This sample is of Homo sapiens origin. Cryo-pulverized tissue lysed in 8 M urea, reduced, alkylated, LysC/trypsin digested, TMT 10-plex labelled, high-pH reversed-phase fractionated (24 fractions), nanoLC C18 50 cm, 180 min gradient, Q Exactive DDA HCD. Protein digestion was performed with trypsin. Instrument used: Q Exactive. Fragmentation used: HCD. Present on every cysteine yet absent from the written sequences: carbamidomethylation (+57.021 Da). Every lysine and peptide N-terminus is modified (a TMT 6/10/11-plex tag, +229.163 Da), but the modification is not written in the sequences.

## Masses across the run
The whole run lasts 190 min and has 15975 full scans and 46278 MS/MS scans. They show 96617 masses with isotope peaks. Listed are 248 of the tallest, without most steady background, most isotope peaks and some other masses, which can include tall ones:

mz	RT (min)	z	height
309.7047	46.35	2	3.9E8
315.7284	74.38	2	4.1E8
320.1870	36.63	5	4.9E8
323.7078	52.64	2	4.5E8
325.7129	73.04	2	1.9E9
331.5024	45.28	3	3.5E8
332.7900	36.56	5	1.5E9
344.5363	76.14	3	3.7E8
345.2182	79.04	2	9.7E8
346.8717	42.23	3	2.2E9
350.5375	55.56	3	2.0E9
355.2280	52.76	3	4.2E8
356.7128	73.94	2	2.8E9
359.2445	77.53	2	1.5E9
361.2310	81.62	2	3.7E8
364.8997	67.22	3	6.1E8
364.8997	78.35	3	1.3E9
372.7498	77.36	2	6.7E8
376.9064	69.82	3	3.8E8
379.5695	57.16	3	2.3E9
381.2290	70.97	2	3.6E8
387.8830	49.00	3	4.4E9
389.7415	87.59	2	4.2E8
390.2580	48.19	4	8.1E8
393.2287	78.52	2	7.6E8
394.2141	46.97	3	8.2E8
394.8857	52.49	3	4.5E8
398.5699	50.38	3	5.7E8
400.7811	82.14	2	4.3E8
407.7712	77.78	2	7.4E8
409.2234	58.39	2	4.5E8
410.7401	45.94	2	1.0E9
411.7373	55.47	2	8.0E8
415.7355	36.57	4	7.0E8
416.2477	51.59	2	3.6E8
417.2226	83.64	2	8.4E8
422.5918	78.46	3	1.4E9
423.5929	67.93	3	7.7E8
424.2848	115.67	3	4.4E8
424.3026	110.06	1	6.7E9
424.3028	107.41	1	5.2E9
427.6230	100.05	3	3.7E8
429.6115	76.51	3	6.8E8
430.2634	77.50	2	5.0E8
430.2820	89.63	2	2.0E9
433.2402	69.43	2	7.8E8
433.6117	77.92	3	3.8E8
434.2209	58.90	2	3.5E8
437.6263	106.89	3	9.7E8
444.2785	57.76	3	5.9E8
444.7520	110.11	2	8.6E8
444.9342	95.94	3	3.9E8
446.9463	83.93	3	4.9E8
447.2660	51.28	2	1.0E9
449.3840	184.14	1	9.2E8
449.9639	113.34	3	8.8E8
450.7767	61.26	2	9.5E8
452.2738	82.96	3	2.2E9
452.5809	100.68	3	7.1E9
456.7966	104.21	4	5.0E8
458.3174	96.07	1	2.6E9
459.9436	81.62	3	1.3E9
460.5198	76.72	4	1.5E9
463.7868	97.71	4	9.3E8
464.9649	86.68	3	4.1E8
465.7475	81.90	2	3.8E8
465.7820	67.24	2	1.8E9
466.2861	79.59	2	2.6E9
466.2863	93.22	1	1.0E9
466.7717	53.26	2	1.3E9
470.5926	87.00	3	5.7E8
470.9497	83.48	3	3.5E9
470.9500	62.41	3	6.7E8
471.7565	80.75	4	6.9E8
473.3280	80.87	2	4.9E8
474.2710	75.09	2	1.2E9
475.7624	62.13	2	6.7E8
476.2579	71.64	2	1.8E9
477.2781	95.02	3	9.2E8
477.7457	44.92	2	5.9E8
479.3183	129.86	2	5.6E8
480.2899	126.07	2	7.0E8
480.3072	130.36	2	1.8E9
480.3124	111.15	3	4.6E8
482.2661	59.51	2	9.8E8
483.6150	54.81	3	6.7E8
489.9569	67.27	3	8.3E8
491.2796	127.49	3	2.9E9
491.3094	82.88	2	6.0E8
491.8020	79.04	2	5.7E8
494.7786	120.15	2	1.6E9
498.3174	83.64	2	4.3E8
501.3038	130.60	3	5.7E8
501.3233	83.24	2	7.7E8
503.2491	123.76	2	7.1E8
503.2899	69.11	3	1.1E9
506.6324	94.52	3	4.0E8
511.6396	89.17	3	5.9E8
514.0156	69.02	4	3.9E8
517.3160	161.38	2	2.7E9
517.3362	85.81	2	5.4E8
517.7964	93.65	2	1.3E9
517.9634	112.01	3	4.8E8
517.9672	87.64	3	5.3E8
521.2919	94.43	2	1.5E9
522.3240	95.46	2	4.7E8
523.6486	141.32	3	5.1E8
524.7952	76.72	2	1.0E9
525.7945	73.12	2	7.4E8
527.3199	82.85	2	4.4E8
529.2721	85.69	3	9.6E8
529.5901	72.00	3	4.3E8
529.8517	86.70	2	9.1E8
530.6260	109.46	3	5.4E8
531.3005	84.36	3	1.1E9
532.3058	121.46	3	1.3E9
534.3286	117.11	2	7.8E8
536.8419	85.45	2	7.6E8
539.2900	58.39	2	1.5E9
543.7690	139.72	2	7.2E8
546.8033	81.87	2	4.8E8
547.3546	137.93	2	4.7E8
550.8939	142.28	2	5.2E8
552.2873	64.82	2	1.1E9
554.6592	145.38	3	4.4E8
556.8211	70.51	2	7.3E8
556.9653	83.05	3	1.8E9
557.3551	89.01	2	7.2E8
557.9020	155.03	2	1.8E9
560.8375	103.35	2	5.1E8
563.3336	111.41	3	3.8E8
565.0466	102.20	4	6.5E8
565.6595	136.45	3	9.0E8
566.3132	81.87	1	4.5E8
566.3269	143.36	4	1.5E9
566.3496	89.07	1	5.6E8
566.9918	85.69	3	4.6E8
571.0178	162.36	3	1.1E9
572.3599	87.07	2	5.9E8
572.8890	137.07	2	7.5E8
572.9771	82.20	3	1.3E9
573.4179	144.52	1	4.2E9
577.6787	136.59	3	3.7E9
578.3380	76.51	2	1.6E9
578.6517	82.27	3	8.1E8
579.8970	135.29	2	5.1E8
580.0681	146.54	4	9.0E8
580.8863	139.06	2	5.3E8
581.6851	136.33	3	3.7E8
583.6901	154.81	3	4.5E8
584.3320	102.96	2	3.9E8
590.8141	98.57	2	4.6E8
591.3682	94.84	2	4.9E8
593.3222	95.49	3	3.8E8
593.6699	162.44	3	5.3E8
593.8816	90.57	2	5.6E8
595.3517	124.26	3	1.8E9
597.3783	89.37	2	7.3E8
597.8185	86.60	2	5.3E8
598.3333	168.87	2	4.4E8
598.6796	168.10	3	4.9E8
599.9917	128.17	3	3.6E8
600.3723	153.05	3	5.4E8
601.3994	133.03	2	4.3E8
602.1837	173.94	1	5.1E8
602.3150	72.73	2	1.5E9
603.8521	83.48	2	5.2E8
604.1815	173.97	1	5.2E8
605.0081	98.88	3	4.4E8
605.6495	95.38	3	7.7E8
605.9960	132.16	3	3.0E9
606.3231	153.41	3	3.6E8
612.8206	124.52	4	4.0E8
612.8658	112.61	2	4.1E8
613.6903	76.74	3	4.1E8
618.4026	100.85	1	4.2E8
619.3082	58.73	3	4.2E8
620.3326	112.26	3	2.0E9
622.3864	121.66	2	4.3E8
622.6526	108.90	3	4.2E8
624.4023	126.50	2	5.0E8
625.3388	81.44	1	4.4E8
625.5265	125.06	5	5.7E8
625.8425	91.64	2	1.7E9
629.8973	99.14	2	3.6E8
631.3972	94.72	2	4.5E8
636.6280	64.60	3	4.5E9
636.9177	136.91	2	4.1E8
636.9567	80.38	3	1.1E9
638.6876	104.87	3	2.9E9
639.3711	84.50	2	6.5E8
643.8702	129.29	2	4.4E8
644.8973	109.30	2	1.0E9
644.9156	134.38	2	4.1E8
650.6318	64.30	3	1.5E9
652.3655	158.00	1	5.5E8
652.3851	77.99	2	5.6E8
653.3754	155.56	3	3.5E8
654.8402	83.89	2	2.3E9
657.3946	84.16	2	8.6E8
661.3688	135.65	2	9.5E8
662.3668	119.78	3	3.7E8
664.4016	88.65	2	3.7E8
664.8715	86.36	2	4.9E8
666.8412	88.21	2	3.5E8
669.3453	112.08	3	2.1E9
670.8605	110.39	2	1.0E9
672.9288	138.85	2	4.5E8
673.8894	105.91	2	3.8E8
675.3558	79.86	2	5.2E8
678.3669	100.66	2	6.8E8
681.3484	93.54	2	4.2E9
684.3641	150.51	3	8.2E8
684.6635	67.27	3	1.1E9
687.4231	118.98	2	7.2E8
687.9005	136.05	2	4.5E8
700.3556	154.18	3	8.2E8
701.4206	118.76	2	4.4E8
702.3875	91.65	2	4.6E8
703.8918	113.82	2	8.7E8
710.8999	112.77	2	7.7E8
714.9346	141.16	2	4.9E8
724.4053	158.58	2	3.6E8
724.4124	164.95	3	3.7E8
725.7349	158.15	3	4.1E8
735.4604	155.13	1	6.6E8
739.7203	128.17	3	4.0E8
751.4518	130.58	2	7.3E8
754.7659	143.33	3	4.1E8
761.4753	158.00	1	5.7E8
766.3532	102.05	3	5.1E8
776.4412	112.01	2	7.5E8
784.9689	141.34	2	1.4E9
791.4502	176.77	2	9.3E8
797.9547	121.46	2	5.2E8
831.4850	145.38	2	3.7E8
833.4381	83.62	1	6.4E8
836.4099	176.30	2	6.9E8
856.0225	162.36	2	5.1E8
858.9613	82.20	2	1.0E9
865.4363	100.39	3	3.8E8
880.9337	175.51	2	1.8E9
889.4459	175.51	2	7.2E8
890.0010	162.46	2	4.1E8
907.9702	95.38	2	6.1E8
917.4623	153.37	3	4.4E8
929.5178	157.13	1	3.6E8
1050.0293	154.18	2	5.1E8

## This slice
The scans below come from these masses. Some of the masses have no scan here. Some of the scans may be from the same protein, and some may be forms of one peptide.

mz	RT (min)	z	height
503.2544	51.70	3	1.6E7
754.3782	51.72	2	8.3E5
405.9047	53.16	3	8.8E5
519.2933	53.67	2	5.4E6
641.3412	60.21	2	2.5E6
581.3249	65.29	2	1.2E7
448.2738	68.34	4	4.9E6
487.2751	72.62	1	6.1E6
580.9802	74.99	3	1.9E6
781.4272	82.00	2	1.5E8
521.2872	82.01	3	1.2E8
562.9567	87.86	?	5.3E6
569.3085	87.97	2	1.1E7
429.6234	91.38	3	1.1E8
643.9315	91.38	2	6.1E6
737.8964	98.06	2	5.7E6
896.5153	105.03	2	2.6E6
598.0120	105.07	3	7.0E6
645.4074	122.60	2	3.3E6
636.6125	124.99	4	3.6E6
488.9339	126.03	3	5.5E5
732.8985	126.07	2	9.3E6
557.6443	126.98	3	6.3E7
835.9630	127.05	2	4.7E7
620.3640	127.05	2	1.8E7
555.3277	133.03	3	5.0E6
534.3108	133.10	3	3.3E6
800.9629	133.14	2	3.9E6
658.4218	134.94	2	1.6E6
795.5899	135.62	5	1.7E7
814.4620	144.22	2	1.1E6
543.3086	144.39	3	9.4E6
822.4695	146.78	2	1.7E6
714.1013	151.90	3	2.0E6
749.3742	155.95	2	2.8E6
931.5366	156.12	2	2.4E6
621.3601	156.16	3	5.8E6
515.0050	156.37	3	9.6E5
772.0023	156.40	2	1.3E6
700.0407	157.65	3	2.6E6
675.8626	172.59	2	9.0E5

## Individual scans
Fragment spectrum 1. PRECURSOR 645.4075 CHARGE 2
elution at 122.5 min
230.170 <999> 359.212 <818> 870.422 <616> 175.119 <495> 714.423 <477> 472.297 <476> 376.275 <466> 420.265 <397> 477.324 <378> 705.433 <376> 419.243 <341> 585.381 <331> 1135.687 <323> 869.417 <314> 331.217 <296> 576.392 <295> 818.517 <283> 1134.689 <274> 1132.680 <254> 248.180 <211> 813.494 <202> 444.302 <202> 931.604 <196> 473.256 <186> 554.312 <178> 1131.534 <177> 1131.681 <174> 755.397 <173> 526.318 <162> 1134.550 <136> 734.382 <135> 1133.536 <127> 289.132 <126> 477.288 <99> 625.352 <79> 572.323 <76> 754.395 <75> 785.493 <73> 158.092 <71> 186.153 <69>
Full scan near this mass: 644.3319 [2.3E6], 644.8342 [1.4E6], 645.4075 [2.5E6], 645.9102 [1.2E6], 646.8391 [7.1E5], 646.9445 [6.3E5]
Rank 1: EILEVTK
Match confidence: 99%
Protein: Pseudokinase FAM20A (FAM20A, Q96MK3)
Explained peaks: 230.170 cleaved tag; 331.217 a1+; 359.212 b1+; 376.275 y1+; 444.302 a2+; 472.297 b2+; 477.324 y2+; 576.392 y3+; 585.381 b3+; 705.433 y4+; 714.423 b4+; 785.493 a5+; 813.494 b5+; 818.517 y5+; 931.604 y6+

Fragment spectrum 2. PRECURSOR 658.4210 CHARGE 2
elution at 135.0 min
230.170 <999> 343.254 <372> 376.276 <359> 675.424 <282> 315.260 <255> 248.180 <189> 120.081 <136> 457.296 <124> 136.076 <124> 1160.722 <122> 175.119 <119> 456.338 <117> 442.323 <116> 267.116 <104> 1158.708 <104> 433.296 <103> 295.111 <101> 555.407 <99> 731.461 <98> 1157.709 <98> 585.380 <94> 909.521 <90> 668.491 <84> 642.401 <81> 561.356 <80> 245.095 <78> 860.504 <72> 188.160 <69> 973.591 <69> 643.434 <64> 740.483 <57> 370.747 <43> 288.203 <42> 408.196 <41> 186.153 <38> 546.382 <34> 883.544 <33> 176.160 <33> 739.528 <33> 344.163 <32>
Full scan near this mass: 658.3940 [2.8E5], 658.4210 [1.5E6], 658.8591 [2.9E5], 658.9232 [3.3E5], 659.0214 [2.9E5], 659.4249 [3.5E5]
Rank 1: LLEGLQGK
Match confidence: 99%
Protein: E3 ubiquitin-protein ligase HERC2 (HERC2, O95714)
Explained peaks: 230.170 cleaved tag; 315.260 a1+; 343.254 b1+; 376.276 y1+; 433.296 y2+; 456.338 b2+; 561.356 y3+; 585.380 b3+; 642.401 b4+; 731.461 y5+; 860.504 y6+; 883.544 b6+; 973.591 y7+

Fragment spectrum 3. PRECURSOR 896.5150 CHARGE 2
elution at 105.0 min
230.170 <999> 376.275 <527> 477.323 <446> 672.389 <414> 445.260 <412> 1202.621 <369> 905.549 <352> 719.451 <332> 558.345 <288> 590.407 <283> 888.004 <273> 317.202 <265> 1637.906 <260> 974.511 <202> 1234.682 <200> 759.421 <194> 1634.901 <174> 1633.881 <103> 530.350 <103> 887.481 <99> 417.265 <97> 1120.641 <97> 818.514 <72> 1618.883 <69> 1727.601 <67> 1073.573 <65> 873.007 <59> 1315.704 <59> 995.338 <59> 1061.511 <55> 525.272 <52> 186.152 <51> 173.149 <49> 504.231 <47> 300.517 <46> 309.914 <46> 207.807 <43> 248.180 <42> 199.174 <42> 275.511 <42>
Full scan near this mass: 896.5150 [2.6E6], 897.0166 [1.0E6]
Rank 1: SQLNSQSVEITK
Match confidence: 99%
Protein: General vesicular transport factor p115 (USO1, O60763)
Explained peaks: 230.170 cleaved tag; 317.202 b1+; 376.275 y1+; 417.265 a2+; 445.260 b2+; 477.323 y2+; 530.350 a3+; 558.345 b3+; 590.407 y3+; 672.389 b4+; 719.451 y4+; 759.421 b5+; 818.514 y5+; 887.481 b6+; 888.004 parent-NH3++; 905.549 y6+; 974.511 b7+; 1073.573 b8+; 1120.641 y8+; 1202.621 b9+; 1234.682 y9+; 1315.704 b10+

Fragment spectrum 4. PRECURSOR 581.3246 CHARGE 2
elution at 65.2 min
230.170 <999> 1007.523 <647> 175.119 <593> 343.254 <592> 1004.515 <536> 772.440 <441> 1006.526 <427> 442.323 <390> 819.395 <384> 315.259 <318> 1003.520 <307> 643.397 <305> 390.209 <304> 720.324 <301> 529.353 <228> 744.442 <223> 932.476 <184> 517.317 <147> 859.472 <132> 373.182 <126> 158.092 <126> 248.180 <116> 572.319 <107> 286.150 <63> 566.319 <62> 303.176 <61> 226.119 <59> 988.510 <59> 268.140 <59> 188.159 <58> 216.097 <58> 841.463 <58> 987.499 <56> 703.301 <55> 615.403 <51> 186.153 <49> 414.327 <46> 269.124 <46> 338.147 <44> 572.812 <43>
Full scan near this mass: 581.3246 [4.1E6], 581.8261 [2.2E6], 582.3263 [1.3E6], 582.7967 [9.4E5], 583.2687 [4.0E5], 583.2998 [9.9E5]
Rank 1: LVSNESQR
Match confidence: 99%
Protein: Nondiscriminating glutamyl-tRNA synthetase EARS2, mitochondrial (EARS2, Q5JPH6)
Explained peaks: 158.092 y1-NH3+; 175.119 y1+; 216.097 internal-SQ; 230.170 cleaved tag; 286.150 y2-NH3+; 303.176 y2+; 315.259 a1+; 343.254 b1+; 373.182 y3-NH3+; 390.209 y3+; 414.327 a2+; 442.323 b2+; 529.353 b3+; 572.319 parent-H2O++; 572.812 parent-NH3++; 615.403 a4+; 643.397 b4+; 703.301 y6-NH3+; 720.324 y6+; 744.442 a5+; 772.440 b5+; 819.395 y7+; 841.463 b6-H2O+; 859.472 b6+

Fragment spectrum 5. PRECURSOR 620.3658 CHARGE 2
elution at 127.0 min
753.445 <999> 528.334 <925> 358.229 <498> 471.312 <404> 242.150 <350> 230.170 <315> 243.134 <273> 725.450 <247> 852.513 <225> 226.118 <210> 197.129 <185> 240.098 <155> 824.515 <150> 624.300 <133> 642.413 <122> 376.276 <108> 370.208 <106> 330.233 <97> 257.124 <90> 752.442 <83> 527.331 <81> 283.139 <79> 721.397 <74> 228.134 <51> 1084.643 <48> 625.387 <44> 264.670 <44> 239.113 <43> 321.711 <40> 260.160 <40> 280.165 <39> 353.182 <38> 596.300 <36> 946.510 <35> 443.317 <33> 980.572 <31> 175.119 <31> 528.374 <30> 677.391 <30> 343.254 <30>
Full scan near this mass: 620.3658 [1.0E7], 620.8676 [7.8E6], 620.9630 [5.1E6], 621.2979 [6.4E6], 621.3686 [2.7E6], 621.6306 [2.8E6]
Rank 1: QLGPQVQQI
Match confidence: 99%
Protein: General vesicular transport factor p115 (USO1, O60763)
Explained peaks: 226.118 internal-PQ; 228.134 internal-QV; 230.170 cleaved tag; 242.150 y2-H2O+; 243.134 y2-NH3+; 257.124 internal-QQ; 260.160 y2+; 283.139 internal-GPQ; 330.233 a1+; 358.229 b1+; 370.208 y3-H2O+; 443.317 a2+; 471.312 b2+; 528.334 b3+; 625.387 b4+; 725.450 a5+; 753.445 b5+; 824.515 a6+; 852.513 b6+; 980.572 b7+

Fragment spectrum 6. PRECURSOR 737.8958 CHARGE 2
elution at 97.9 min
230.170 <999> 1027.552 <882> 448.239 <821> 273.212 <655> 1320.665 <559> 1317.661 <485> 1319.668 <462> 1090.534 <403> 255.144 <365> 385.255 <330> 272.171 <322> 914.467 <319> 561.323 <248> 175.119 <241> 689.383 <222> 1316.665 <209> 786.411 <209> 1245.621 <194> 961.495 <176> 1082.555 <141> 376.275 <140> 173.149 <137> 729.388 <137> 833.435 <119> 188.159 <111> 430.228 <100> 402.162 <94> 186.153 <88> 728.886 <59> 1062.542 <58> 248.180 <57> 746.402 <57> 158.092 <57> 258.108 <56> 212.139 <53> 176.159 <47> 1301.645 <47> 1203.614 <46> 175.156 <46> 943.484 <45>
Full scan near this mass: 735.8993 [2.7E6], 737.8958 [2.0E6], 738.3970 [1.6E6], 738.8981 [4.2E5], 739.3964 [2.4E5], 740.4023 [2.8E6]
Rank 1: W(diox)LQGSQELPR
Match confidence: 90%
Protein: Immunoglobulin heavy constant alpha 1 (IGHA1, P01876) (or a close relative)
Explained peaks: 158.092 y1-NH3+; 175.119 y1+; 230.170 cleaved tag; 255.144 y2-NH3+; 258.108 internal-QE; 272.171 y2+; 385.255 y3+; 402.162 internal-GSQE; 448.239 b1+; 561.323 b2+; 689.383 b3+; 728.886 parent-H2O++; 729.388 y6+; 746.402 b4+; 786.411 y7+; 833.435 b5+; 914.467 y8+; 943.484 b6-H2O+; 961.495 b6+; 1027.552 y9+; 1062.542 a7+; 1090.534 b7+; 1203.614 b8+

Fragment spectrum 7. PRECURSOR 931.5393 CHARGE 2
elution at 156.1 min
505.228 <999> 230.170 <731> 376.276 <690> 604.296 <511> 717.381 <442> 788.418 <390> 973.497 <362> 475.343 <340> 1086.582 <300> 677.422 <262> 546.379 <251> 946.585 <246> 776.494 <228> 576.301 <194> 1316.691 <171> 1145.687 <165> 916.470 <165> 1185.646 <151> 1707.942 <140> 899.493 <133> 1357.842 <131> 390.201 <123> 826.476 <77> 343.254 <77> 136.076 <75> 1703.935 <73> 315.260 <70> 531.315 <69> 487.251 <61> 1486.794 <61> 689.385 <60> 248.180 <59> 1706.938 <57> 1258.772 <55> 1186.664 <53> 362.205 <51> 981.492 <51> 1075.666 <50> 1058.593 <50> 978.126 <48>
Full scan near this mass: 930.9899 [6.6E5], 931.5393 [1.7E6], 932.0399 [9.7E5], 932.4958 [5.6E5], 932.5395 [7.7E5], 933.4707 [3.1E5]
Rank 1: CDVIAQGIVMAVK
Match confidence: 99%
Protein: Succinate--CoA ligase [ADP-forming] subunit beta, mitochondrial (SUCLA2, Q9P2R7)
Explained peaks: 230.170 cleaved tag; 362.205 a1+; 376.276 y1+; 390.201 b1+; 475.343 y2+; 505.228 b2+; 546.379 y3+; 576.301 a3+; 604.296 b3+; 677.422 y4+; 689.385 a4+; 717.381 b4+; 776.494 y5+; 788.418 b5+; 916.470 b6+; 973.497 b7+; 1058.593 a8+; 1086.582 b8+; 1145.687 y9+; 1185.646 b9+; 1258.772 y10+; 1316.691 b10+; 1357.842 y11+; 1486.794 b12+

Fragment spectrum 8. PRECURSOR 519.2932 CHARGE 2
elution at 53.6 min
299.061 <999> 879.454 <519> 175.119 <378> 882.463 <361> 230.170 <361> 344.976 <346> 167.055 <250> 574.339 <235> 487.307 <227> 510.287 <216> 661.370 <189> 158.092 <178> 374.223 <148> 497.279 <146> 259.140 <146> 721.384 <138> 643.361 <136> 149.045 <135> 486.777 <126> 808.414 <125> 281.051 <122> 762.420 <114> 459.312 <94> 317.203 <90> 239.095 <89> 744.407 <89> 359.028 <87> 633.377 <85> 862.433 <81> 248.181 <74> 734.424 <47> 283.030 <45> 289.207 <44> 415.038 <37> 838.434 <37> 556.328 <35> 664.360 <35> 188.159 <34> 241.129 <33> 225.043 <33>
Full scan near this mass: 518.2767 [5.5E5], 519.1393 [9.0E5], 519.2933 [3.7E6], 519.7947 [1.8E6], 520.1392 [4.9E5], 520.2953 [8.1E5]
Rank 1: SGLSSTTR
Match confidence: 99%
Protein: Scaffold attachment factor B1 (SAFB, Q15424) (or a close relative)
Explained peaks: 158.092 y1-NH3+; 175.119 y1+; 230.170 cleaved tag; 259.140 y2-NH3+; 289.207 a1+; 317.203 b1+; 374.223 b2+; 459.312 a3+; 487.307 b3+; 510.287 parent-H2O++; 556.328 b4-H2O+; 574.339 b4+; 633.377 a5+; 643.361 b5-H2O+; 661.370 b5+; 664.360 y6+; 721.384 y7+; 734.424 a6+; 744.407 b6-H2O+; 762.420 b6+

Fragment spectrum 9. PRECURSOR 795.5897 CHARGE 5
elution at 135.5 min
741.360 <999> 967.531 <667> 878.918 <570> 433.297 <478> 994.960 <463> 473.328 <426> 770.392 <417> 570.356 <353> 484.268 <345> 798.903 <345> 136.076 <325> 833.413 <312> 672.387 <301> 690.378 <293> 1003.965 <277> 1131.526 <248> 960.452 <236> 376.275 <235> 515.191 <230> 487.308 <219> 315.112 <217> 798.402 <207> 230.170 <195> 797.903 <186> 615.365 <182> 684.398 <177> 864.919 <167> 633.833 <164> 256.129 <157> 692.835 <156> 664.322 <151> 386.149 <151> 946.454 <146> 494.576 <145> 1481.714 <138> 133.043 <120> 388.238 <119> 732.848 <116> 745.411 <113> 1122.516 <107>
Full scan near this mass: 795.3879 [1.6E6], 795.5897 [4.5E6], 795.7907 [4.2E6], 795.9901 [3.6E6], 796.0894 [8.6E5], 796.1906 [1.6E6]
Rank 1: SAVQGPPERDLCGCYSVSSVLPGCAEPWNHGK selected as M+1
Match confidence: 99%
Protein: Immunoglobulin heavy constant alpha 1 (IGHA1, P01876)
Explained peaks: 133.043 immonium C(cam); 136.076 immonium Y; 230.170 cleaved tag; 315.112 internal-PGC; 376.275 y1+; 386.149 internal-PGCA; 388.238 b2+; 433.297 y2+; 484.268 y6++; 487.308 b3+; 494.576 y11+++; 515.191 internal-PGCAE; 570.356 y3+; 615.365 b4+; 633.833 b10++; 664.322 y9++; 672.387 b5+; 684.398 y4+; 690.378 b11++; 692.835 y10++; 732.848 y11-NH3++; 741.360 y11++; 770.392 b12++; 797.903 y12++; 798.402 y12++ M+1; 798.903 b13++; 878.918 b14++; 960.452 b15++; 967.531 y6+; 994.960 b16-H2O++; 1003.965 b16++; 1131.526 b19-H2O++; 1481.714 y11+

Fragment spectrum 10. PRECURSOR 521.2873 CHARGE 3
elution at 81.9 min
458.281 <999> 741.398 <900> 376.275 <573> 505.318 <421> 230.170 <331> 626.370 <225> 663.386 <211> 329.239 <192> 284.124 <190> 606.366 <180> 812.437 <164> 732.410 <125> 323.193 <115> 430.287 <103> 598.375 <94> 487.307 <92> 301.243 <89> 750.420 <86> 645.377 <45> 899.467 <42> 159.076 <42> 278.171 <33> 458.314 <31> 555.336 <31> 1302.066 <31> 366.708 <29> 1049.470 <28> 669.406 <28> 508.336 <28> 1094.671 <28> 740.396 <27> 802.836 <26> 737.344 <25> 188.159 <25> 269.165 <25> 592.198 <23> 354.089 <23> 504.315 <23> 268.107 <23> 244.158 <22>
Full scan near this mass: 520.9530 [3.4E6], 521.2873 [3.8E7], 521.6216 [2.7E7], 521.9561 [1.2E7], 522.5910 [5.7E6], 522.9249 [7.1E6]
Rank 1: VEPADASGTEK
Match confidence: 99%
Protein: 4-trimethylaminobutyraldehyde dehydrogenase (ALDH9A1, P49189)
Explained peaks: 159.076 internal-AS; 230.170 cleaved tag; 244.158 y2-H2O++; 284.124 internal-PAD; 301.243 a1+; 323.193 y4-H2O++; 329.239 b1+; 366.708 y5-H2O++; 376.275 y1+; 430.287 a2+; 458.281 b2+; 487.307 y2-H2O+; 505.318 y2+; 555.336 b3+; 598.375 a4+; 606.366 y3+; 626.370 b4+; 645.377 y4-H2O+; 663.386 y4+; 732.410 y5-H2O+; 741.398 b5+; 750.420 y5+; 812.437 b6+; 899.467 b7+

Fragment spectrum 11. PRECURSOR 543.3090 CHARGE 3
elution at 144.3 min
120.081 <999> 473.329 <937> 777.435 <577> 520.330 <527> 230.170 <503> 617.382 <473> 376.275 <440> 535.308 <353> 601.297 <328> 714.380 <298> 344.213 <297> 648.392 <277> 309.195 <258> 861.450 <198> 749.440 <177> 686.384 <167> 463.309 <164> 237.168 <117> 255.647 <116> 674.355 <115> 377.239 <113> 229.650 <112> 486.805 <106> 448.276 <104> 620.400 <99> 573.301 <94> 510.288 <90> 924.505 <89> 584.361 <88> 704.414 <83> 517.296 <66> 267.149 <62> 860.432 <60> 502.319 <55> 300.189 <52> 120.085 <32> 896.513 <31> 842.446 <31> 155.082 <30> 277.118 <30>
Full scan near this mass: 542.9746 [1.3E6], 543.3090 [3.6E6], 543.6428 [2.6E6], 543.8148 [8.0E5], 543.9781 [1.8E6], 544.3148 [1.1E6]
Rank 1: FASLEFSPGSK
Match confidence: 99%
Protein: ER membrane protein complex subunit 1 (EMC1, Q8N766)
Explained peaks: 120.081 immonium F; 155.082 internal-PG; 230.170 cleaved tag; 277.118 internal-EF; 300.189 y4-H2O++; 309.195 y4++; 376.275 y1+; 377.239 b1+; 448.276 b2+; 463.309 y2+; 502.319 y3-H2O+; 517.296 b3-H2O+; 520.330 y3+; 535.308 b3+; 617.382 y4+; 620.400 a4+; 648.392 b4+; 704.414 y5+; 749.440 a5+; 777.435 b5+; 896.513 a6+; 924.505 b6+

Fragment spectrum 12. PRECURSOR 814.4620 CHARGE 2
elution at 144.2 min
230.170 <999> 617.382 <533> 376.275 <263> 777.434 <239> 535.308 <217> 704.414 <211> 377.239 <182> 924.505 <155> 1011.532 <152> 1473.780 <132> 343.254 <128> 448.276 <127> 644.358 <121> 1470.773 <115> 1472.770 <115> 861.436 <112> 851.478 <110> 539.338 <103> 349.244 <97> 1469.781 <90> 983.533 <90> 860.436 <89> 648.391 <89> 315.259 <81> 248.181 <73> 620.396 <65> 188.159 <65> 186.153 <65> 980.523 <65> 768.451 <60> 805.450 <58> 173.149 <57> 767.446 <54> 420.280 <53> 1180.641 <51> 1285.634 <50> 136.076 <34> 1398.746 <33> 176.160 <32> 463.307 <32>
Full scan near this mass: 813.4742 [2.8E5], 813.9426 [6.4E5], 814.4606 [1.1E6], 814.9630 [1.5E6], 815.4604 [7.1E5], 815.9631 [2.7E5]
Same neutral mass as scan 11, in a different charge state and at about the same time. The peaks in common include scan 11's b3+, b4+, b5+, b6+, y1+, y2+, y4+ and y5+.
Rank 1: FASLEFSPGSK
Match confidence: 99%
Protein: ER membrane protein complex subunit 1 (EMC1, Q8N766)
Explained peaks: 230.170 cleaved tag; 349.244 a1+; 376.275 y1+; 377.239 b1+; 420.280 a2+; 448.276 b2+; 463.307 y2+; 535.308 b3+; 617.382 y4+; 620.396 a4+; 648.391 b4+; 704.414 y5+; 777.434 b5+; 805.450 parent-H2O++; 851.478 y6+; 924.505 b6+; 980.523 y7+; 983.533 a7+; 1011.532 b7+; 1180.641 y9+

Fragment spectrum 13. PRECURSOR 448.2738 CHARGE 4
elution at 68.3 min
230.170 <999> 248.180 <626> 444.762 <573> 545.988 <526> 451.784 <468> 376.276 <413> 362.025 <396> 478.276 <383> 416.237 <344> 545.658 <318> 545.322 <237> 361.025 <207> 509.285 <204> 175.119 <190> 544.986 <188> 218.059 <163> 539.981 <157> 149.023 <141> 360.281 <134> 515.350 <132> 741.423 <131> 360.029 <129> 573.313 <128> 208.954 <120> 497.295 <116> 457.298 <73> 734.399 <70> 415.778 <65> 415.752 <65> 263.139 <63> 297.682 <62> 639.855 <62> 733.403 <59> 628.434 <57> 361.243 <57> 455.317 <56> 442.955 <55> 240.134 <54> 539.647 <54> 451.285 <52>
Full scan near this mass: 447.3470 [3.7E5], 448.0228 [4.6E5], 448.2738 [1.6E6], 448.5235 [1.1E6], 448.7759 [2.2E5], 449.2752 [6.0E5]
Rank 1: ADKDEQIRK
Match confidence: 99%
Protein: DNA repair protein RAD50 (RAD50, Q92878)
Explained peaks: 230.170 cleaved tag; 376.276 y1+; 416.237 b2+; 444.762 b4++; 451.784 y5++; 497.295 y8+++; 509.285 b5++; 515.350 y2-NH3+; 573.313 b6++; 628.434 y3-NH3+

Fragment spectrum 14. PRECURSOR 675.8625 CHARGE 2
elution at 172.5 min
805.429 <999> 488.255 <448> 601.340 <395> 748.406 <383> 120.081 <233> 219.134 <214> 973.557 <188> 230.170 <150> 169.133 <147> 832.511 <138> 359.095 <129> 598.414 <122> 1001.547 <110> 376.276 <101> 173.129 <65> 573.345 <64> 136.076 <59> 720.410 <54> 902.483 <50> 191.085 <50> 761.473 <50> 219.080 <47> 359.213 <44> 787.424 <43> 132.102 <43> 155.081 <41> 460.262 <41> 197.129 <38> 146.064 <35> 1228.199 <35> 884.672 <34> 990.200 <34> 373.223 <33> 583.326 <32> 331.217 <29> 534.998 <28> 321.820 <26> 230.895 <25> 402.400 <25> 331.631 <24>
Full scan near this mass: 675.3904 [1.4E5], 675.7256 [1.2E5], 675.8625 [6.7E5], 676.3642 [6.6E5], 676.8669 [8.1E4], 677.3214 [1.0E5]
Rank 1: EEIFGPVMSI
Match confidence: 99%
Protein: 4-trimethylaminobutyraldehyde dehydrogenase (ALDH9A1, P49189)
Explained peaks: 120.081 immonium F; 132.102 y1+; 155.081 internal-GP; 169.133 internal-PV-CO; 191.085 internal-MS-CO; 197.129 internal-PV; 219.080 internal-MS; 219.134 y2+; 230.170 cleaved tag; 331.217 a1+; 359.213 b1+; 460.262 a2+; 488.255 b2+; 573.345 a3+; 583.326 b3-H2O+; 601.340 b3+; 720.410 a4+; 748.406 b4+; 787.424 b5-H2O+; 805.429 b5+; 902.483 b6+; 973.557 a7+; 1001.547 b7+

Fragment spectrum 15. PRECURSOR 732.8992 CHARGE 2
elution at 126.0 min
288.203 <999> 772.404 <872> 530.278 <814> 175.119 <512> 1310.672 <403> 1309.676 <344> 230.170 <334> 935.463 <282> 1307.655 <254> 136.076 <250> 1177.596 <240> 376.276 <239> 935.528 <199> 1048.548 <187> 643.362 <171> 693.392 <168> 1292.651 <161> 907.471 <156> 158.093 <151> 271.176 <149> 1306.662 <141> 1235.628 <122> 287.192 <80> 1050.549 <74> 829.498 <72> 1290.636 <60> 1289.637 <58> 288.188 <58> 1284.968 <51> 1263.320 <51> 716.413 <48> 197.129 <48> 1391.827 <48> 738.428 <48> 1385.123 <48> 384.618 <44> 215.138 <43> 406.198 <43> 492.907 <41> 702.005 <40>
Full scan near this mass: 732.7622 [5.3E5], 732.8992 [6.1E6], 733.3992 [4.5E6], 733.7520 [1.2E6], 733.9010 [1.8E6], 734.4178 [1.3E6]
Rank 1: GQDIEYIEIR
Match confidence: 99%
Protein: DNA repair protein RAD50 (RAD50, Q92878)
Explained peaks: 136.076 immonium Y; 158.093 y1-NH3+; 175.119 y1+; 230.170 cleaved tag; 271.176 y2-NH3+; 287.192 b1+; 288.203 y2+; 406.198 internal-IEY; 530.278 b3+; 643.362 b4+; 693.392 y5+; 772.404 b5+; 907.471 a6+; 935.463 b6+; 935.528 y7+; 1048.548 b7+; 1050.549 y8+; 1177.596 b8+

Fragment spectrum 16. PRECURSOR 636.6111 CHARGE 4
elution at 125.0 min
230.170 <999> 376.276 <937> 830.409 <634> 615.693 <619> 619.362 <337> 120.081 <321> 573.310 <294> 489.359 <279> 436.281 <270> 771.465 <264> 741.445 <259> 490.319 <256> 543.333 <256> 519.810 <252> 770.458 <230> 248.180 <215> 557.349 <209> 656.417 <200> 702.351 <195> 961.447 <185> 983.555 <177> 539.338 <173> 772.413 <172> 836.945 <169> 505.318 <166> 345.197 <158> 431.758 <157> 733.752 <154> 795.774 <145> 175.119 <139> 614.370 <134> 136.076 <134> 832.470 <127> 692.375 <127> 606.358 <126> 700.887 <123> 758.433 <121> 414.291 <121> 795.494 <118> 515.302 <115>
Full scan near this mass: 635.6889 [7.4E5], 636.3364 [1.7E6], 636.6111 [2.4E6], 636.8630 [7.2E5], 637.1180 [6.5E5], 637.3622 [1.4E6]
Rank 1: DVLVRW(diox)LQGSQELPREK
Match confidence: 85%
Protein: Immunoglobulin heavy constant alpha 1 (IGHA1, P01876) (or a close relative)
Explained peaks: 230.170 cleaved tag; 345.197 b1+; 376.276 y1+; 436.281 y5++; 505.318 y2+; 539.338 b3-H2O+; 557.349 b3+; 656.417 b4+; 692.375 y10-NH3++; 700.887 y10++; 733.752 y16+++; 741.445 y4-NH3+; 795.494 b5-NH3+; 836.945 b12++

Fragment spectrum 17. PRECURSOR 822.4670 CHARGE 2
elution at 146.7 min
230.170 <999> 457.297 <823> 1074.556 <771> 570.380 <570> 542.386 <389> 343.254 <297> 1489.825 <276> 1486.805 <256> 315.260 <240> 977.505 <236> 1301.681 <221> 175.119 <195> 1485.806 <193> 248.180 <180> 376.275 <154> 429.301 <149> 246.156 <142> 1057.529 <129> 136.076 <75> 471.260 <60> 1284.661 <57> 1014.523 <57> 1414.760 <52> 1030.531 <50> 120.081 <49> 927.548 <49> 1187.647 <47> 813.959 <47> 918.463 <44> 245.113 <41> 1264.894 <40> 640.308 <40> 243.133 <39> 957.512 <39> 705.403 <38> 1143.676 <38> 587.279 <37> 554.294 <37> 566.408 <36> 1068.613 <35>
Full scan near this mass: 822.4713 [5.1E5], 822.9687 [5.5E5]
Rank 1: LNLPPYLTQEAR
Match confidence: 90%
Protein: Ribosomal protein S6 kinase beta-1 (RPS6KB1, P23443)
Explained peaks: 136.076 immonium Y; 175.119 y1+; 230.170 cleaved tag; 246.156 y2+; 315.260 a1+; 343.254 b1+; 429.301 a2+; 457.297 b2+; 471.260 internal-LPPY; 542.386 a3+; 570.380 b3+; 587.279 y5-NH3+; 813.959 parent-NH3++; 927.548 b6+; 977.505 y8+; 1057.529 y9-NH3+; 1074.556 y9+; 1187.647 y10+; 1284.661 y11-NH3+; 1301.681 y11+

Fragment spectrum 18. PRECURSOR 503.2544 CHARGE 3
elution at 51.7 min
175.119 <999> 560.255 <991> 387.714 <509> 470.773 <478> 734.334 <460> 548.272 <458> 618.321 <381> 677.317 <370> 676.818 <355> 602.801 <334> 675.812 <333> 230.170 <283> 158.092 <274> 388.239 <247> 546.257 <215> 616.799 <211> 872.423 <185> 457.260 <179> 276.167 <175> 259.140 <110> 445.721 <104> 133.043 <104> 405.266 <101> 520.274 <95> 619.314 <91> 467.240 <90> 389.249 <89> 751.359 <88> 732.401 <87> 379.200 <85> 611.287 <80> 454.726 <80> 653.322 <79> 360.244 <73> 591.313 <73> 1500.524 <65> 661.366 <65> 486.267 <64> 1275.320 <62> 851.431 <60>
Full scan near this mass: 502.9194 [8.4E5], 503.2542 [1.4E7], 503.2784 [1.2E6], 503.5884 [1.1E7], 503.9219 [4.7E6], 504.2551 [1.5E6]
Rank 1: GTCADRDNLTR
Match confidence: 99%
Protein: Caspase-6 (CASP6, P55212)
Explained peaks: 133.043 immonium C(cam); 158.092 y1-NH3+; 175.119 y1+; 230.170 cleaved tag; 259.140 y2-NH3+; 276.167 y2+; 360.244 a2+; 379.200 y6-NH3++; 387.714 y6++; 388.239 b2+; 389.249 y3+; 445.721 b6++; 486.267 y4-NH3+; 520.274 a3+; 548.272 b3+; 560.255 b8++; 611.287 y10++; 616.799 b9++; 618.321 y5+; 734.334 b5+; 872.423 b6-H2O+

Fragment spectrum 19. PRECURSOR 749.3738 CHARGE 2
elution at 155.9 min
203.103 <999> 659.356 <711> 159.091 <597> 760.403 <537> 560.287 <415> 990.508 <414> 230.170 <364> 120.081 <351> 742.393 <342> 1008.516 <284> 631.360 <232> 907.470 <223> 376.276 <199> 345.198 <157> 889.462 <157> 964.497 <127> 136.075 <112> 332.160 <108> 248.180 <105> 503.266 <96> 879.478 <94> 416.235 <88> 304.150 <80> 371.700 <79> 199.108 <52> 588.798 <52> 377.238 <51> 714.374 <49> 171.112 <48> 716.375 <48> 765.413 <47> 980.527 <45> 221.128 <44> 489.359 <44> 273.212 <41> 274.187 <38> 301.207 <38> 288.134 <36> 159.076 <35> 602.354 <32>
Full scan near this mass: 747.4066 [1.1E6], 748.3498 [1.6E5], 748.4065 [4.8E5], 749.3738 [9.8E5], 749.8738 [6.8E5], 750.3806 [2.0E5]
Rank 1: DASGVTFTWTPS
Match confidence: 99%
Protein: Immunoglobulin heavy constant alpha 1 (IGHA1, P01876)
Explained peaks: 120.081 immonium F; 159.076 internal-AS; 159.091 immonium W; 171.112 internal-TP-CO; 199.108 internal-TP; 203.103 y2+; 230.170 cleaved tag; 288.134 internal-TW; 304.150 y3+; 345.198 b1+; 416.235 b2+; 503.266 b3+; 560.287 b4+; 631.360 a5+; 659.356 b5+; 742.393 b6-H2O+; 760.403 b6+; 879.478 a7+; 889.462 b7-H2O+; 907.470 b7+; 980.527 a8+; 990.508 b8-H2O+; 1008.516 b8+

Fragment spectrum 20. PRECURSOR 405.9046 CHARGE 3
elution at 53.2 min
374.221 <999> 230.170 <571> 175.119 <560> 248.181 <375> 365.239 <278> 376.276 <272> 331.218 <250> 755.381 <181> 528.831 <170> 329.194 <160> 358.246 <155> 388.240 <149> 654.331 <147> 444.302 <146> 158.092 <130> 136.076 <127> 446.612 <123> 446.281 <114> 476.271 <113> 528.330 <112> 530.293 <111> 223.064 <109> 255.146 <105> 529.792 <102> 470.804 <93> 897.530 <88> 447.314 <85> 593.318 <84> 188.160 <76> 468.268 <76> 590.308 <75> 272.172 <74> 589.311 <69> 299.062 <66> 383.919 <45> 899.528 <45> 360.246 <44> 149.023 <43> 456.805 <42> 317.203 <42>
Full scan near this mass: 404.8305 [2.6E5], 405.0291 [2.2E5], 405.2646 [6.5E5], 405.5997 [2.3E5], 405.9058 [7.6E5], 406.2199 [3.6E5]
Rank 1: TITGERGPR
Match confidence: 99%
Protein: Zinc finger protein with KRAB and SCAN domains 1 (ZKSCAN1, P17029)
Explained peaks: 158.092 y1-NH3+; 175.119 y1+; 230.170 cleaved tag; 255.146 y2-NH3+; 272.172 y2+; 329.194 y3+; 331.218 b1+; 444.302 b2+; 468.268 y4-NH3+; 654.331 y6-NH3+; 755.381 y7-NH3+

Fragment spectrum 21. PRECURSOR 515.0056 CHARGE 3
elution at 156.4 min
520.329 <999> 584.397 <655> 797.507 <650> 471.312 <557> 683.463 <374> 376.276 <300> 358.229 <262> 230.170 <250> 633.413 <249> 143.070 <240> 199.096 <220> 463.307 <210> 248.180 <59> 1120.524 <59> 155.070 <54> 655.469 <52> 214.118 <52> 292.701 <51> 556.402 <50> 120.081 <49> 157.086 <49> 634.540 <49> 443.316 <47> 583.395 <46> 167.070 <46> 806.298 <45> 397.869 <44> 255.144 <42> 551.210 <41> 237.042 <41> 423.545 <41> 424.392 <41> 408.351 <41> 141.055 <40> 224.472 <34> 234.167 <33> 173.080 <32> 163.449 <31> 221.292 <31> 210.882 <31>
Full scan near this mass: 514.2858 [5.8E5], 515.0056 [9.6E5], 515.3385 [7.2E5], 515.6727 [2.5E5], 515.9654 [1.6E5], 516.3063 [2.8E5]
Rank 1: QIIVNLLGSK
Match confidence: 99%
Protein: Synaptojanin-1 (SYNJ1, O43426)
Explained peaks: 214.118 internal-VN; 230.170 cleaved tag; 358.229 b1+; 376.276 y1+; 443.316 a2+; 463.307 y2+; 471.312 b2+; 520.329 y3+; 556.402 a3+; 584.397 b3+; 633.413 y4+; 655.469 a4+; 683.463 b4+; 797.507 b5+

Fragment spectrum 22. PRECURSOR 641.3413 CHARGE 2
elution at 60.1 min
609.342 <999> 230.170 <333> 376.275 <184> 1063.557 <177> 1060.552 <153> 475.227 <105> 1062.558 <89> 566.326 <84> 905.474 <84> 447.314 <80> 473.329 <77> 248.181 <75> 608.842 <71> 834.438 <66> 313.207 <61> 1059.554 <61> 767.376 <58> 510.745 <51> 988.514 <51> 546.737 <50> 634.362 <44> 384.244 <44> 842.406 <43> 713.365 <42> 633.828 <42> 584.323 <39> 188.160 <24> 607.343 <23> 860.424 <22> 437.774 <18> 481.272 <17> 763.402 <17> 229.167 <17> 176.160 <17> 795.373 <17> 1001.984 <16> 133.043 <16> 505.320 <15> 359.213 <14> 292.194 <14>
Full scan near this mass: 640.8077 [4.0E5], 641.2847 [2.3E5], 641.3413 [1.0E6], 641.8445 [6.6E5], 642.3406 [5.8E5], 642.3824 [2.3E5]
Rank 1: M(ox)AAEEEK
Match confidence: 90%
Protein: Adenylosuccinate lyase (ADSL, P30566)
Explained peaks: 230.170 cleaved tag; 376.275 y1+; 384.244 b2-CH4SO+; 505.320 y2+; 584.323 b4-CH4SO+; 609.342 parent-CH4SO++; 634.362 y3+; 713.365 b5-CH4SO+; 763.402 y4+; 834.438 y5+; 842.406 b6-CH4SO+; 905.474 y6+

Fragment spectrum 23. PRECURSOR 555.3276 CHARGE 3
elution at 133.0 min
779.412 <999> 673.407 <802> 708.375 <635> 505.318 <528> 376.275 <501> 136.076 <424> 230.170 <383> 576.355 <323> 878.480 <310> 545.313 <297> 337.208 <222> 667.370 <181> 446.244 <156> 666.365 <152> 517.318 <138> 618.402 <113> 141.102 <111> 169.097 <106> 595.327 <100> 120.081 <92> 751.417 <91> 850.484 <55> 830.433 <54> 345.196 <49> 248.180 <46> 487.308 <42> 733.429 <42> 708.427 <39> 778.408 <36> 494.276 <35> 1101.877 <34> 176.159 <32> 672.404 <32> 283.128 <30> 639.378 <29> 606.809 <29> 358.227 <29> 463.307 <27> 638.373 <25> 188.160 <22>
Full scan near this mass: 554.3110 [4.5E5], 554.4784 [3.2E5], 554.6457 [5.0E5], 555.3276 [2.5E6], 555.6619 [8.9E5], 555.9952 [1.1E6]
Rank 1: DTVYAVIPAEK
Match confidence: 99%
Protein: ATP synthase mitochondrial F1 complex assembly factor 1 (ATPAF1, Q5TC12)
Explained peaks: 136.076 immonium Y; 141.102 internal-PA-CO; 169.097 internal-PA; 230.170 cleaved tag; 337.208 y4++; 345.196 b1+; 376.275 y1+; 446.244 b2+; 487.308 y2-H2O+; 505.318 y2+; 517.318 a3+; 545.313 b3+; 576.355 y3+; 673.407 y4+; 708.375 b4+; 751.417 a5+; 779.412 b5+; 850.484 a6+; 878.480 b6+
Probably mixed in: TYTAYVDLEK (3+), giving 595.327 b3+; 618.402 y3+; 666.365 b4+; 733.429 y4+

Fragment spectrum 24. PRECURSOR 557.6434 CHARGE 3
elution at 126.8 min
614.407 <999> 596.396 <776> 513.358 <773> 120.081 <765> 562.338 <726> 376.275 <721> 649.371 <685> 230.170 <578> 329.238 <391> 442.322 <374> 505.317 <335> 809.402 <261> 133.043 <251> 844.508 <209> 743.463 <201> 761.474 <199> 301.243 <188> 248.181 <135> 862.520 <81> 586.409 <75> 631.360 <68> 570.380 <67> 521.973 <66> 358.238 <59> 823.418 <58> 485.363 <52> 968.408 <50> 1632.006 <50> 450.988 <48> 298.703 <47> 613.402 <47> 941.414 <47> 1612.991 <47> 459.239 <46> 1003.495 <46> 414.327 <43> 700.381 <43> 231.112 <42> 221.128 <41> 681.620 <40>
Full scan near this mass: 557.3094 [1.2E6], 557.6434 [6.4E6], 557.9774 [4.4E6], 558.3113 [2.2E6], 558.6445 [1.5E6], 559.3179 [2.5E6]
Rank 1: VIATFTCSGEK
Match confidence: 99%
Protein: 4-trimethylaminobutyraldehyde dehydrogenase (ALDH9A1, P49189)
Explained peaks: 120.081 immonium F; 133.043 immonium C(cam); 230.170 cleaved tag; 301.243 a1+; 329.238 b1+; 376.275 y1+; 414.327 a2+; 442.322 b2+; 485.363 a3+; 505.317 y2+; 513.358 b3+; 562.338 y3+; 586.409 a4+; 596.396 b4-H2O+; 614.407 b4+; 631.360 y4-H2O+; 649.371 y4+; 743.463 b5-H2O+; 761.474 b5+; 809.402 y5+; 844.508 b6-H2O+; 862.520 b6+

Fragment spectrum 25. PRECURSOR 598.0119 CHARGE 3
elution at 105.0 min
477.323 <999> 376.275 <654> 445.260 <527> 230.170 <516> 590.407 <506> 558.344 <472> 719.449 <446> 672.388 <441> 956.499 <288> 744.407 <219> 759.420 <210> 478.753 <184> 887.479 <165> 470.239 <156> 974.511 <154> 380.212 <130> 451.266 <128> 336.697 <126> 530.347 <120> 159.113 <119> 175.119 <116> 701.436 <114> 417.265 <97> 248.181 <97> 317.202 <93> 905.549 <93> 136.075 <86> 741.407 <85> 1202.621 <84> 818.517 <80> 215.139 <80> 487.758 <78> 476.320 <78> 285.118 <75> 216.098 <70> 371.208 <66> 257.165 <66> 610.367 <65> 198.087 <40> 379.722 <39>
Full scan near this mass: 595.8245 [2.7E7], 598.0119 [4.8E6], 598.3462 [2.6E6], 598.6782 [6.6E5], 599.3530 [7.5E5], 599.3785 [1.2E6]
Same neutral mass as scan 3, in a different charge state and at about the same time. Recurring here: that scan's b7+, b9+, y1+, y2+, y3+, y4+, y5+ and y6+.
Rank 1: SQLNSQSVEITK
Match confidence: 99%
Protein: General vesicular transport factor p115 (USO1, O60763)
Explained peaks: 198.087 internal-SQ-H2O; 215.139 internal-IT; 216.098 internal-SQ; 230.170 cleaved tag; 317.202 b1+; 376.275 y1+; 417.265 a2+; 445.260 b2+; 477.323 y2+; 530.347 a3+; 558.344 b3+; 590.407 y3+; 672.388 b4+; 701.436 y4-H2O+; 719.449 y4+; 741.407 b5-H2O+; 759.420 b5+; 818.517 y5+; 887.479 b6+; 905.549 y6+; 956.499 b7-H2O+; 974.511 b7+; 1202.621 b9+

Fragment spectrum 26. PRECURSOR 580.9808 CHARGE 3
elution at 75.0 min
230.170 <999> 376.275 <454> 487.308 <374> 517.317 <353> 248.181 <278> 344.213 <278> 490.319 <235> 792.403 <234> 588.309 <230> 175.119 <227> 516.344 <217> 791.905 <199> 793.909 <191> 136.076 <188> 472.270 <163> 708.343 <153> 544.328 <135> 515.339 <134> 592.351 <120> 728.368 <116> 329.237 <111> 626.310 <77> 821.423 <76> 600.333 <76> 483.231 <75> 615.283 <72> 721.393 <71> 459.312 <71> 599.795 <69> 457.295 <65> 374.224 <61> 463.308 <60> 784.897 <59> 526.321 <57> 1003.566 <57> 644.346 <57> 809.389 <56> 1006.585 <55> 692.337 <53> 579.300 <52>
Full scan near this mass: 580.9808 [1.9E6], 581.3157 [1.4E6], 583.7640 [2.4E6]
Rank 1: NLSYGRDTDNK
Match confidence: 99%
Protein: Splicing regulator ARVCF (ARVCF, O00192)
Explained peaks: 136.076 immonium Y; 230.170 cleaved tag; 344.213 b1+; 376.275 y1+; 457.295 b2+; 490.319 y2+; 526.321 b3-H2O+; 544.328 b3+; 588.309 y3-NH3+; 626.310 b9++; 821.423 y5+

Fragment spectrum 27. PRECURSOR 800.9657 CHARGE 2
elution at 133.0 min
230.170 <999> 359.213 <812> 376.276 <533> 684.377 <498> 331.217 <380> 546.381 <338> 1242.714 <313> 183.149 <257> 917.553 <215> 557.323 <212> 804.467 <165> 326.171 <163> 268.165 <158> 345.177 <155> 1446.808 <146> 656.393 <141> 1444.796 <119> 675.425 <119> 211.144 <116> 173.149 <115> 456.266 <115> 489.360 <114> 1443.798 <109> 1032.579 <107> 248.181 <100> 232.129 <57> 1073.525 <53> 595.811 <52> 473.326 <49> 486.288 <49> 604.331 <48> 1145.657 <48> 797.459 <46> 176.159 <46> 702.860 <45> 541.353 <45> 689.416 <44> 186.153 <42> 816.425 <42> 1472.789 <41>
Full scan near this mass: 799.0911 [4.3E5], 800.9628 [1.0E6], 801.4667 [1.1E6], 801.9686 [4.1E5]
Rank 1: EPIDIEEGIK
Match confidence: 99%
Protein: Succinate--CoA ligase [ADP-forming] subunit beta, mitochondrial (SUCLA2, Q9P2R7)
Explained peaks: 183.149 internal-PI-CO; 211.144 internal-PI; 230.170 cleaved tag; 326.171 internal-PID; 331.217 a1+; 359.213 b1+; 376.276 y1+; 456.266 b2+; 489.360 y2+; 541.353 a3+; 546.381 y3+; 675.425 y4+; 684.377 b4+; 797.459 b5+; 804.467 y5+; 917.553 y6+; 1032.579 y7+; 1145.657 y8+; 1242.714 y9+

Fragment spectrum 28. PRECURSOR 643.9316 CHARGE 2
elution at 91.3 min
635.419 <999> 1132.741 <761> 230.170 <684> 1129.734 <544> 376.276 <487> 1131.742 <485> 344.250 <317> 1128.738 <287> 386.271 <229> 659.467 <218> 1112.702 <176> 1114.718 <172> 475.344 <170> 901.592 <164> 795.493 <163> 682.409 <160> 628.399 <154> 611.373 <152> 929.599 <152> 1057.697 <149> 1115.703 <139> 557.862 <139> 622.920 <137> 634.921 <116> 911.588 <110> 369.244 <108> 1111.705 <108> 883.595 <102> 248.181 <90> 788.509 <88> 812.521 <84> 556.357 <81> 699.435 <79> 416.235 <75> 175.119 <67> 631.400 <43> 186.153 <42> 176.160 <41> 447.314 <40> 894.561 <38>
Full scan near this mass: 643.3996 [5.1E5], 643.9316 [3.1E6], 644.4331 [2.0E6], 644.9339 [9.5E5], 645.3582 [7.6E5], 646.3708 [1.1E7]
Rank 1: RIEAIVK
Match confidence: 99%
Protein: NADH dehydrogenase [ubiquinone] flavoprotein 2, mitochondrial (NDUFV2, P19404)
Explained peaks: 230.170 cleaved tag; 376.276 y1+; 386.271 b1+; 475.344 y2+; 611.373 b3-NH3+; 628.399 b3+; 634.921 parent-H2O++; 635.419 parent-NH3++; 659.467 y4+; 682.409 b4-NH3+; 699.435 b4+; 788.509 y5+; 795.493 b5-NH3+; 812.521 b5+; 883.595 a6+; 894.561 b6-NH3+; 901.592 y6+; 911.588 b6+

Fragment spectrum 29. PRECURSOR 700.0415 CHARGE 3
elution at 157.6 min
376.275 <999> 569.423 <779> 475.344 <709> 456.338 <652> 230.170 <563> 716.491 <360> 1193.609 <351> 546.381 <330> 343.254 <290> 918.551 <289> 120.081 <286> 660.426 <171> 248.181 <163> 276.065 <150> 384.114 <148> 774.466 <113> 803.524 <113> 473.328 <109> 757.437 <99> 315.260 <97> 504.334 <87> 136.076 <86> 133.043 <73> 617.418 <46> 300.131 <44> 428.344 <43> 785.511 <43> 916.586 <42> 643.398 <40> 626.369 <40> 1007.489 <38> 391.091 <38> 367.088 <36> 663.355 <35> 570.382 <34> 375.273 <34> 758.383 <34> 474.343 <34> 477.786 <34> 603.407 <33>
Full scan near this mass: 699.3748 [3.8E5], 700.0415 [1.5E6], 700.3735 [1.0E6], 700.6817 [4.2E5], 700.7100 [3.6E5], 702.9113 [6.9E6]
Rank 1: LIIFSDCDMNNAVK
Match confidence: 99%
Protein: 4-trimethylaminobutyraldehyde dehydrogenase (ALDH9A1, P49189)
Explained peaks: 120.081 immonium F; 133.043 immonium C(cam); 230.170 cleaved tag; 276.065 internal-DC; 300.131 internal-NNA; 315.260 a1+; 343.254 b1+; 376.275 y1+; 391.091 internal-DCD; 428.344 a2+; 456.338 b2+; 475.344 y2+; 546.381 y3+; 569.423 b3+; 643.398 y4-NH3+; 660.426 y4+; 716.491 b4+; 757.437 y5-NH3+; 774.466 y5+; 785.511 b5-H2O+; 803.524 b5+; 918.551 b6+; 1193.609 b8+

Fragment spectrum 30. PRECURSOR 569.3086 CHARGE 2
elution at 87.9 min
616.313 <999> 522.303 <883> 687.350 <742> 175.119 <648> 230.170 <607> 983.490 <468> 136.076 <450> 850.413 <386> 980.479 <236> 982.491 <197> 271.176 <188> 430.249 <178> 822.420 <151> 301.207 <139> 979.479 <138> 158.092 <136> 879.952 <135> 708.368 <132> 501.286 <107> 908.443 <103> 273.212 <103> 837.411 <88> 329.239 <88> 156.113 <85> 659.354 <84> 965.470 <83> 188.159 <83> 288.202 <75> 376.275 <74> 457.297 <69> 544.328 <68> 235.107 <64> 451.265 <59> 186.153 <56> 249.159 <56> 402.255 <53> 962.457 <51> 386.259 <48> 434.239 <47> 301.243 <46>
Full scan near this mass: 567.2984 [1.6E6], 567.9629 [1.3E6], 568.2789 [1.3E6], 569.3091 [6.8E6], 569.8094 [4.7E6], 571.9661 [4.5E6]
Rank 1: AEADAYIR
Match confidence: 99%
Protein: Microtubule-associated protein 1B (MAP1B, P46821)
Explained peaks: 136.076 immonium Y; 158.092 y1-NH3+; 175.119 y1+; 230.170 cleaved tag; 235.107 internal-AY; 271.176 y2-NH3+; 273.212 a1+; 288.202 y2+; 301.207 b1+; 402.255 a2+; 430.249 b2+; 434.239 y3-NH3+; 451.265 y3+; 501.286 b3+; 522.303 y4+; 616.313 b4+; 659.354 a5+; 687.350 b5+; 708.368 y6+; 822.420 a6+; 837.411 y7+; 850.413 b6+

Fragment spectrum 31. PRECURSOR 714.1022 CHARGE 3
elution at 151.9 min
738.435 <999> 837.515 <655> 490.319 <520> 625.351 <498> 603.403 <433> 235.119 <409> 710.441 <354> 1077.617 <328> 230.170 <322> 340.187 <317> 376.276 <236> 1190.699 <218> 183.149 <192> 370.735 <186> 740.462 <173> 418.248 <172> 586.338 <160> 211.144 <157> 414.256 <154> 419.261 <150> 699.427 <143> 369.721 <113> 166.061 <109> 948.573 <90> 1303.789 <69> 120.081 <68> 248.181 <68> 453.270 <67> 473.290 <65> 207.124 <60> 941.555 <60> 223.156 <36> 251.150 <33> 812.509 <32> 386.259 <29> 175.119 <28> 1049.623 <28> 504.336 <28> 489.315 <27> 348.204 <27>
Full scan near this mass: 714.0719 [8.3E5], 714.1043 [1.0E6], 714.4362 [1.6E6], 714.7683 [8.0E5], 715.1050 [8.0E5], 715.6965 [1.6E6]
Rank 1: PSPNIPIELIPHINK
Match confidence: 99%
Protein: Centrosomal protein of 170 kDa (CEP170, Q5SW79)
Explained peaks: 183.149 internal-IP-CO; 207.124 internal-PH-CO; 211.144 internal-IP; 223.156 internal-HI-CO; 230.170 cleaved tag; 235.119 internal-PH; 251.150 internal-HI; 340.187 internal-PIE; 348.204 internal-IPH; 370.735 y4++; 376.276 y1+; 386.259 a2+; 414.256 b2+; 419.261 y5++; 453.270 internal-IPIE; 473.290 y2-NH3+; 490.319 y2+; 603.403 y3+; 625.351 b4+; 710.441 a5+; 738.435 b5+; 740.462 y4+; 837.515 y5+; 948.573 b7+; 1049.623 a8+; 1077.617 b8+; 1190.699 b9+; 1303.789 b10+

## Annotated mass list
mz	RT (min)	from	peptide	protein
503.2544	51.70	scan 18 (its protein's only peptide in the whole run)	GTCADRDNLTR	CASP6 (rests on one peptide)
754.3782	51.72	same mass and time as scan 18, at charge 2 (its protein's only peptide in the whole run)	GTCADRDNLTR	CASP6 (rests on one peptide)
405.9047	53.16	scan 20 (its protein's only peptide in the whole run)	TITGERGPR	ZKSCAN1 (rests on one peptide)
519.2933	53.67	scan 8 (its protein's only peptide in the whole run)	SGLSSTTR	SAFB (or a close relative) (rests on one peptide)
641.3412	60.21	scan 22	M(ox)AAEEEK	ADSL
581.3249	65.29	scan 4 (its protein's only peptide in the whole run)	LVSNESQR	EARS2 (rests on one peptide)
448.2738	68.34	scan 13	ADKDEQIRK	RAD50
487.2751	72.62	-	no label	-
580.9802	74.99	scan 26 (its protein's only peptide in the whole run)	NLSYGRDTDNK	ARVCF (rests on one peptide)
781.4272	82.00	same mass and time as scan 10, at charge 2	VEPADASGTEK	ALDH9A1
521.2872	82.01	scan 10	VEPADASGTEK	ALDH9A1
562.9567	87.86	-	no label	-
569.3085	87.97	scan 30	AEADAYIR	MAP1B
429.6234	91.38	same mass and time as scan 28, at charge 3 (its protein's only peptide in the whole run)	RIEAIVK	NDUFV2 (rests on one peptide)
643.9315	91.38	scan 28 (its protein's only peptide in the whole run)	RIEAIVK	NDUFV2 (rests on one peptide)
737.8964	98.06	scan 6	W(diox)LQGSQELPR	IGHA1 (or a close relative)
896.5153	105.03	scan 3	SQLNSQSVEITK	USO1
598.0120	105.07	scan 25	SQLNSQSVEITK	USO1
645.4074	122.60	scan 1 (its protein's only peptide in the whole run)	EILEVTK	FAM20A (rests on one peptide)
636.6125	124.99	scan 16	DVLVRW(diox)LQGSQELPREK	IGHA1 (or a close relative)
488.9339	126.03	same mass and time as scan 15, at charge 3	GQDIEYIEIR	RAD50
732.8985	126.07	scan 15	GQDIEYIEIR	RAD50
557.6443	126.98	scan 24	VIATFTCSGEK	ALDH9A1
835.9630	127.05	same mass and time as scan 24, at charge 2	VIATFTCSGEK	ALDH9A1
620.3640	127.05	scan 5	QLGPQVQQI	USO1
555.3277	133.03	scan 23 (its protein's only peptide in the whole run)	DTVYAVIPAEK	ATPAF1 (rests on one peptide)
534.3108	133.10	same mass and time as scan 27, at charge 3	EPIDIEEGIK	SUCLA2
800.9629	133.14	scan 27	EPIDIEEGIK	SUCLA2
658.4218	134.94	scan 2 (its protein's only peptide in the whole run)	LLEGLQGK	HERC2 (rests on one peptide)
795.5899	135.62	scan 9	SAVQGPPERDLCGCYSVSSVLPGCAEPWNHGK selected as M+1	IGHA1
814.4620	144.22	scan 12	FASLEFSPGSK	EMC1
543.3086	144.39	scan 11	FASLEFSPGSK	EMC1
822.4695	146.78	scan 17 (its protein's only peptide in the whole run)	LNLPPYLTQEAR	RPS6KB1 (rests on one peptide)
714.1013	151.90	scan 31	PSPNIPIELIPHINK	CEP170
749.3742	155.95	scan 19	DASGVTFTWTPS	IGHA1
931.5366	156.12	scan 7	CDVIAQGIVMAVK	SUCLA2
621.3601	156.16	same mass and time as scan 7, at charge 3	CDVIAQGIVMAVK	SUCLA2
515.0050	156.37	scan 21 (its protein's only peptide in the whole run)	QIIVNLLGSK	SYNJ1 (rests on one peptide)
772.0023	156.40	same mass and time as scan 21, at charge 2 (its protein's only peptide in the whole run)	QIIVNLLGSK	SYNJ1 (rests on one peptide)
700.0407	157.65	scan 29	LIIFSDCDMNNAVK	ALDH9A1
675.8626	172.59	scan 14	EEIFGPVMSI	ALDH9A1

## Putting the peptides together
- Scans 3, 5 and 25: 2 peptides of General vesicular transport factor p115 (USO1, O60763). These scans cover residues 152-160 and 799-810 of its 962 residues.
- Scans 6, 9, 16 and 19: 4 peptides of Immunoglobulin heavy constant alpha 1 (IGHA1, P01876). These scans cover residues 154-165, 169-200 and 259-275 of its 398 residues. 2 of the peptides could also come from a close relative.
- Scans 7 and 27: 2 peptides of Succinate--CoA ligase [ADP-forming] subunit beta, mitochondrial (SUCLA2, Q9P2R7). These scans cover residues 206-215 and 384-396 of its 463 residues.
- Scans 10, 14, 24 and 29: 4 peptides of 4-trimethylaminobutyraldehyde dehydrogenase (ALDH9A1, P49189). These scans cover residues 20-30, 39-49, 261-274 and 390-399 of its 494 residues.
- Scans 13 and 15: 2 peptides of DNA repair protein RAD50 (RAD50, Q92878). These scans cover residues 546-554 and 1157-1166 of its 1312 residues.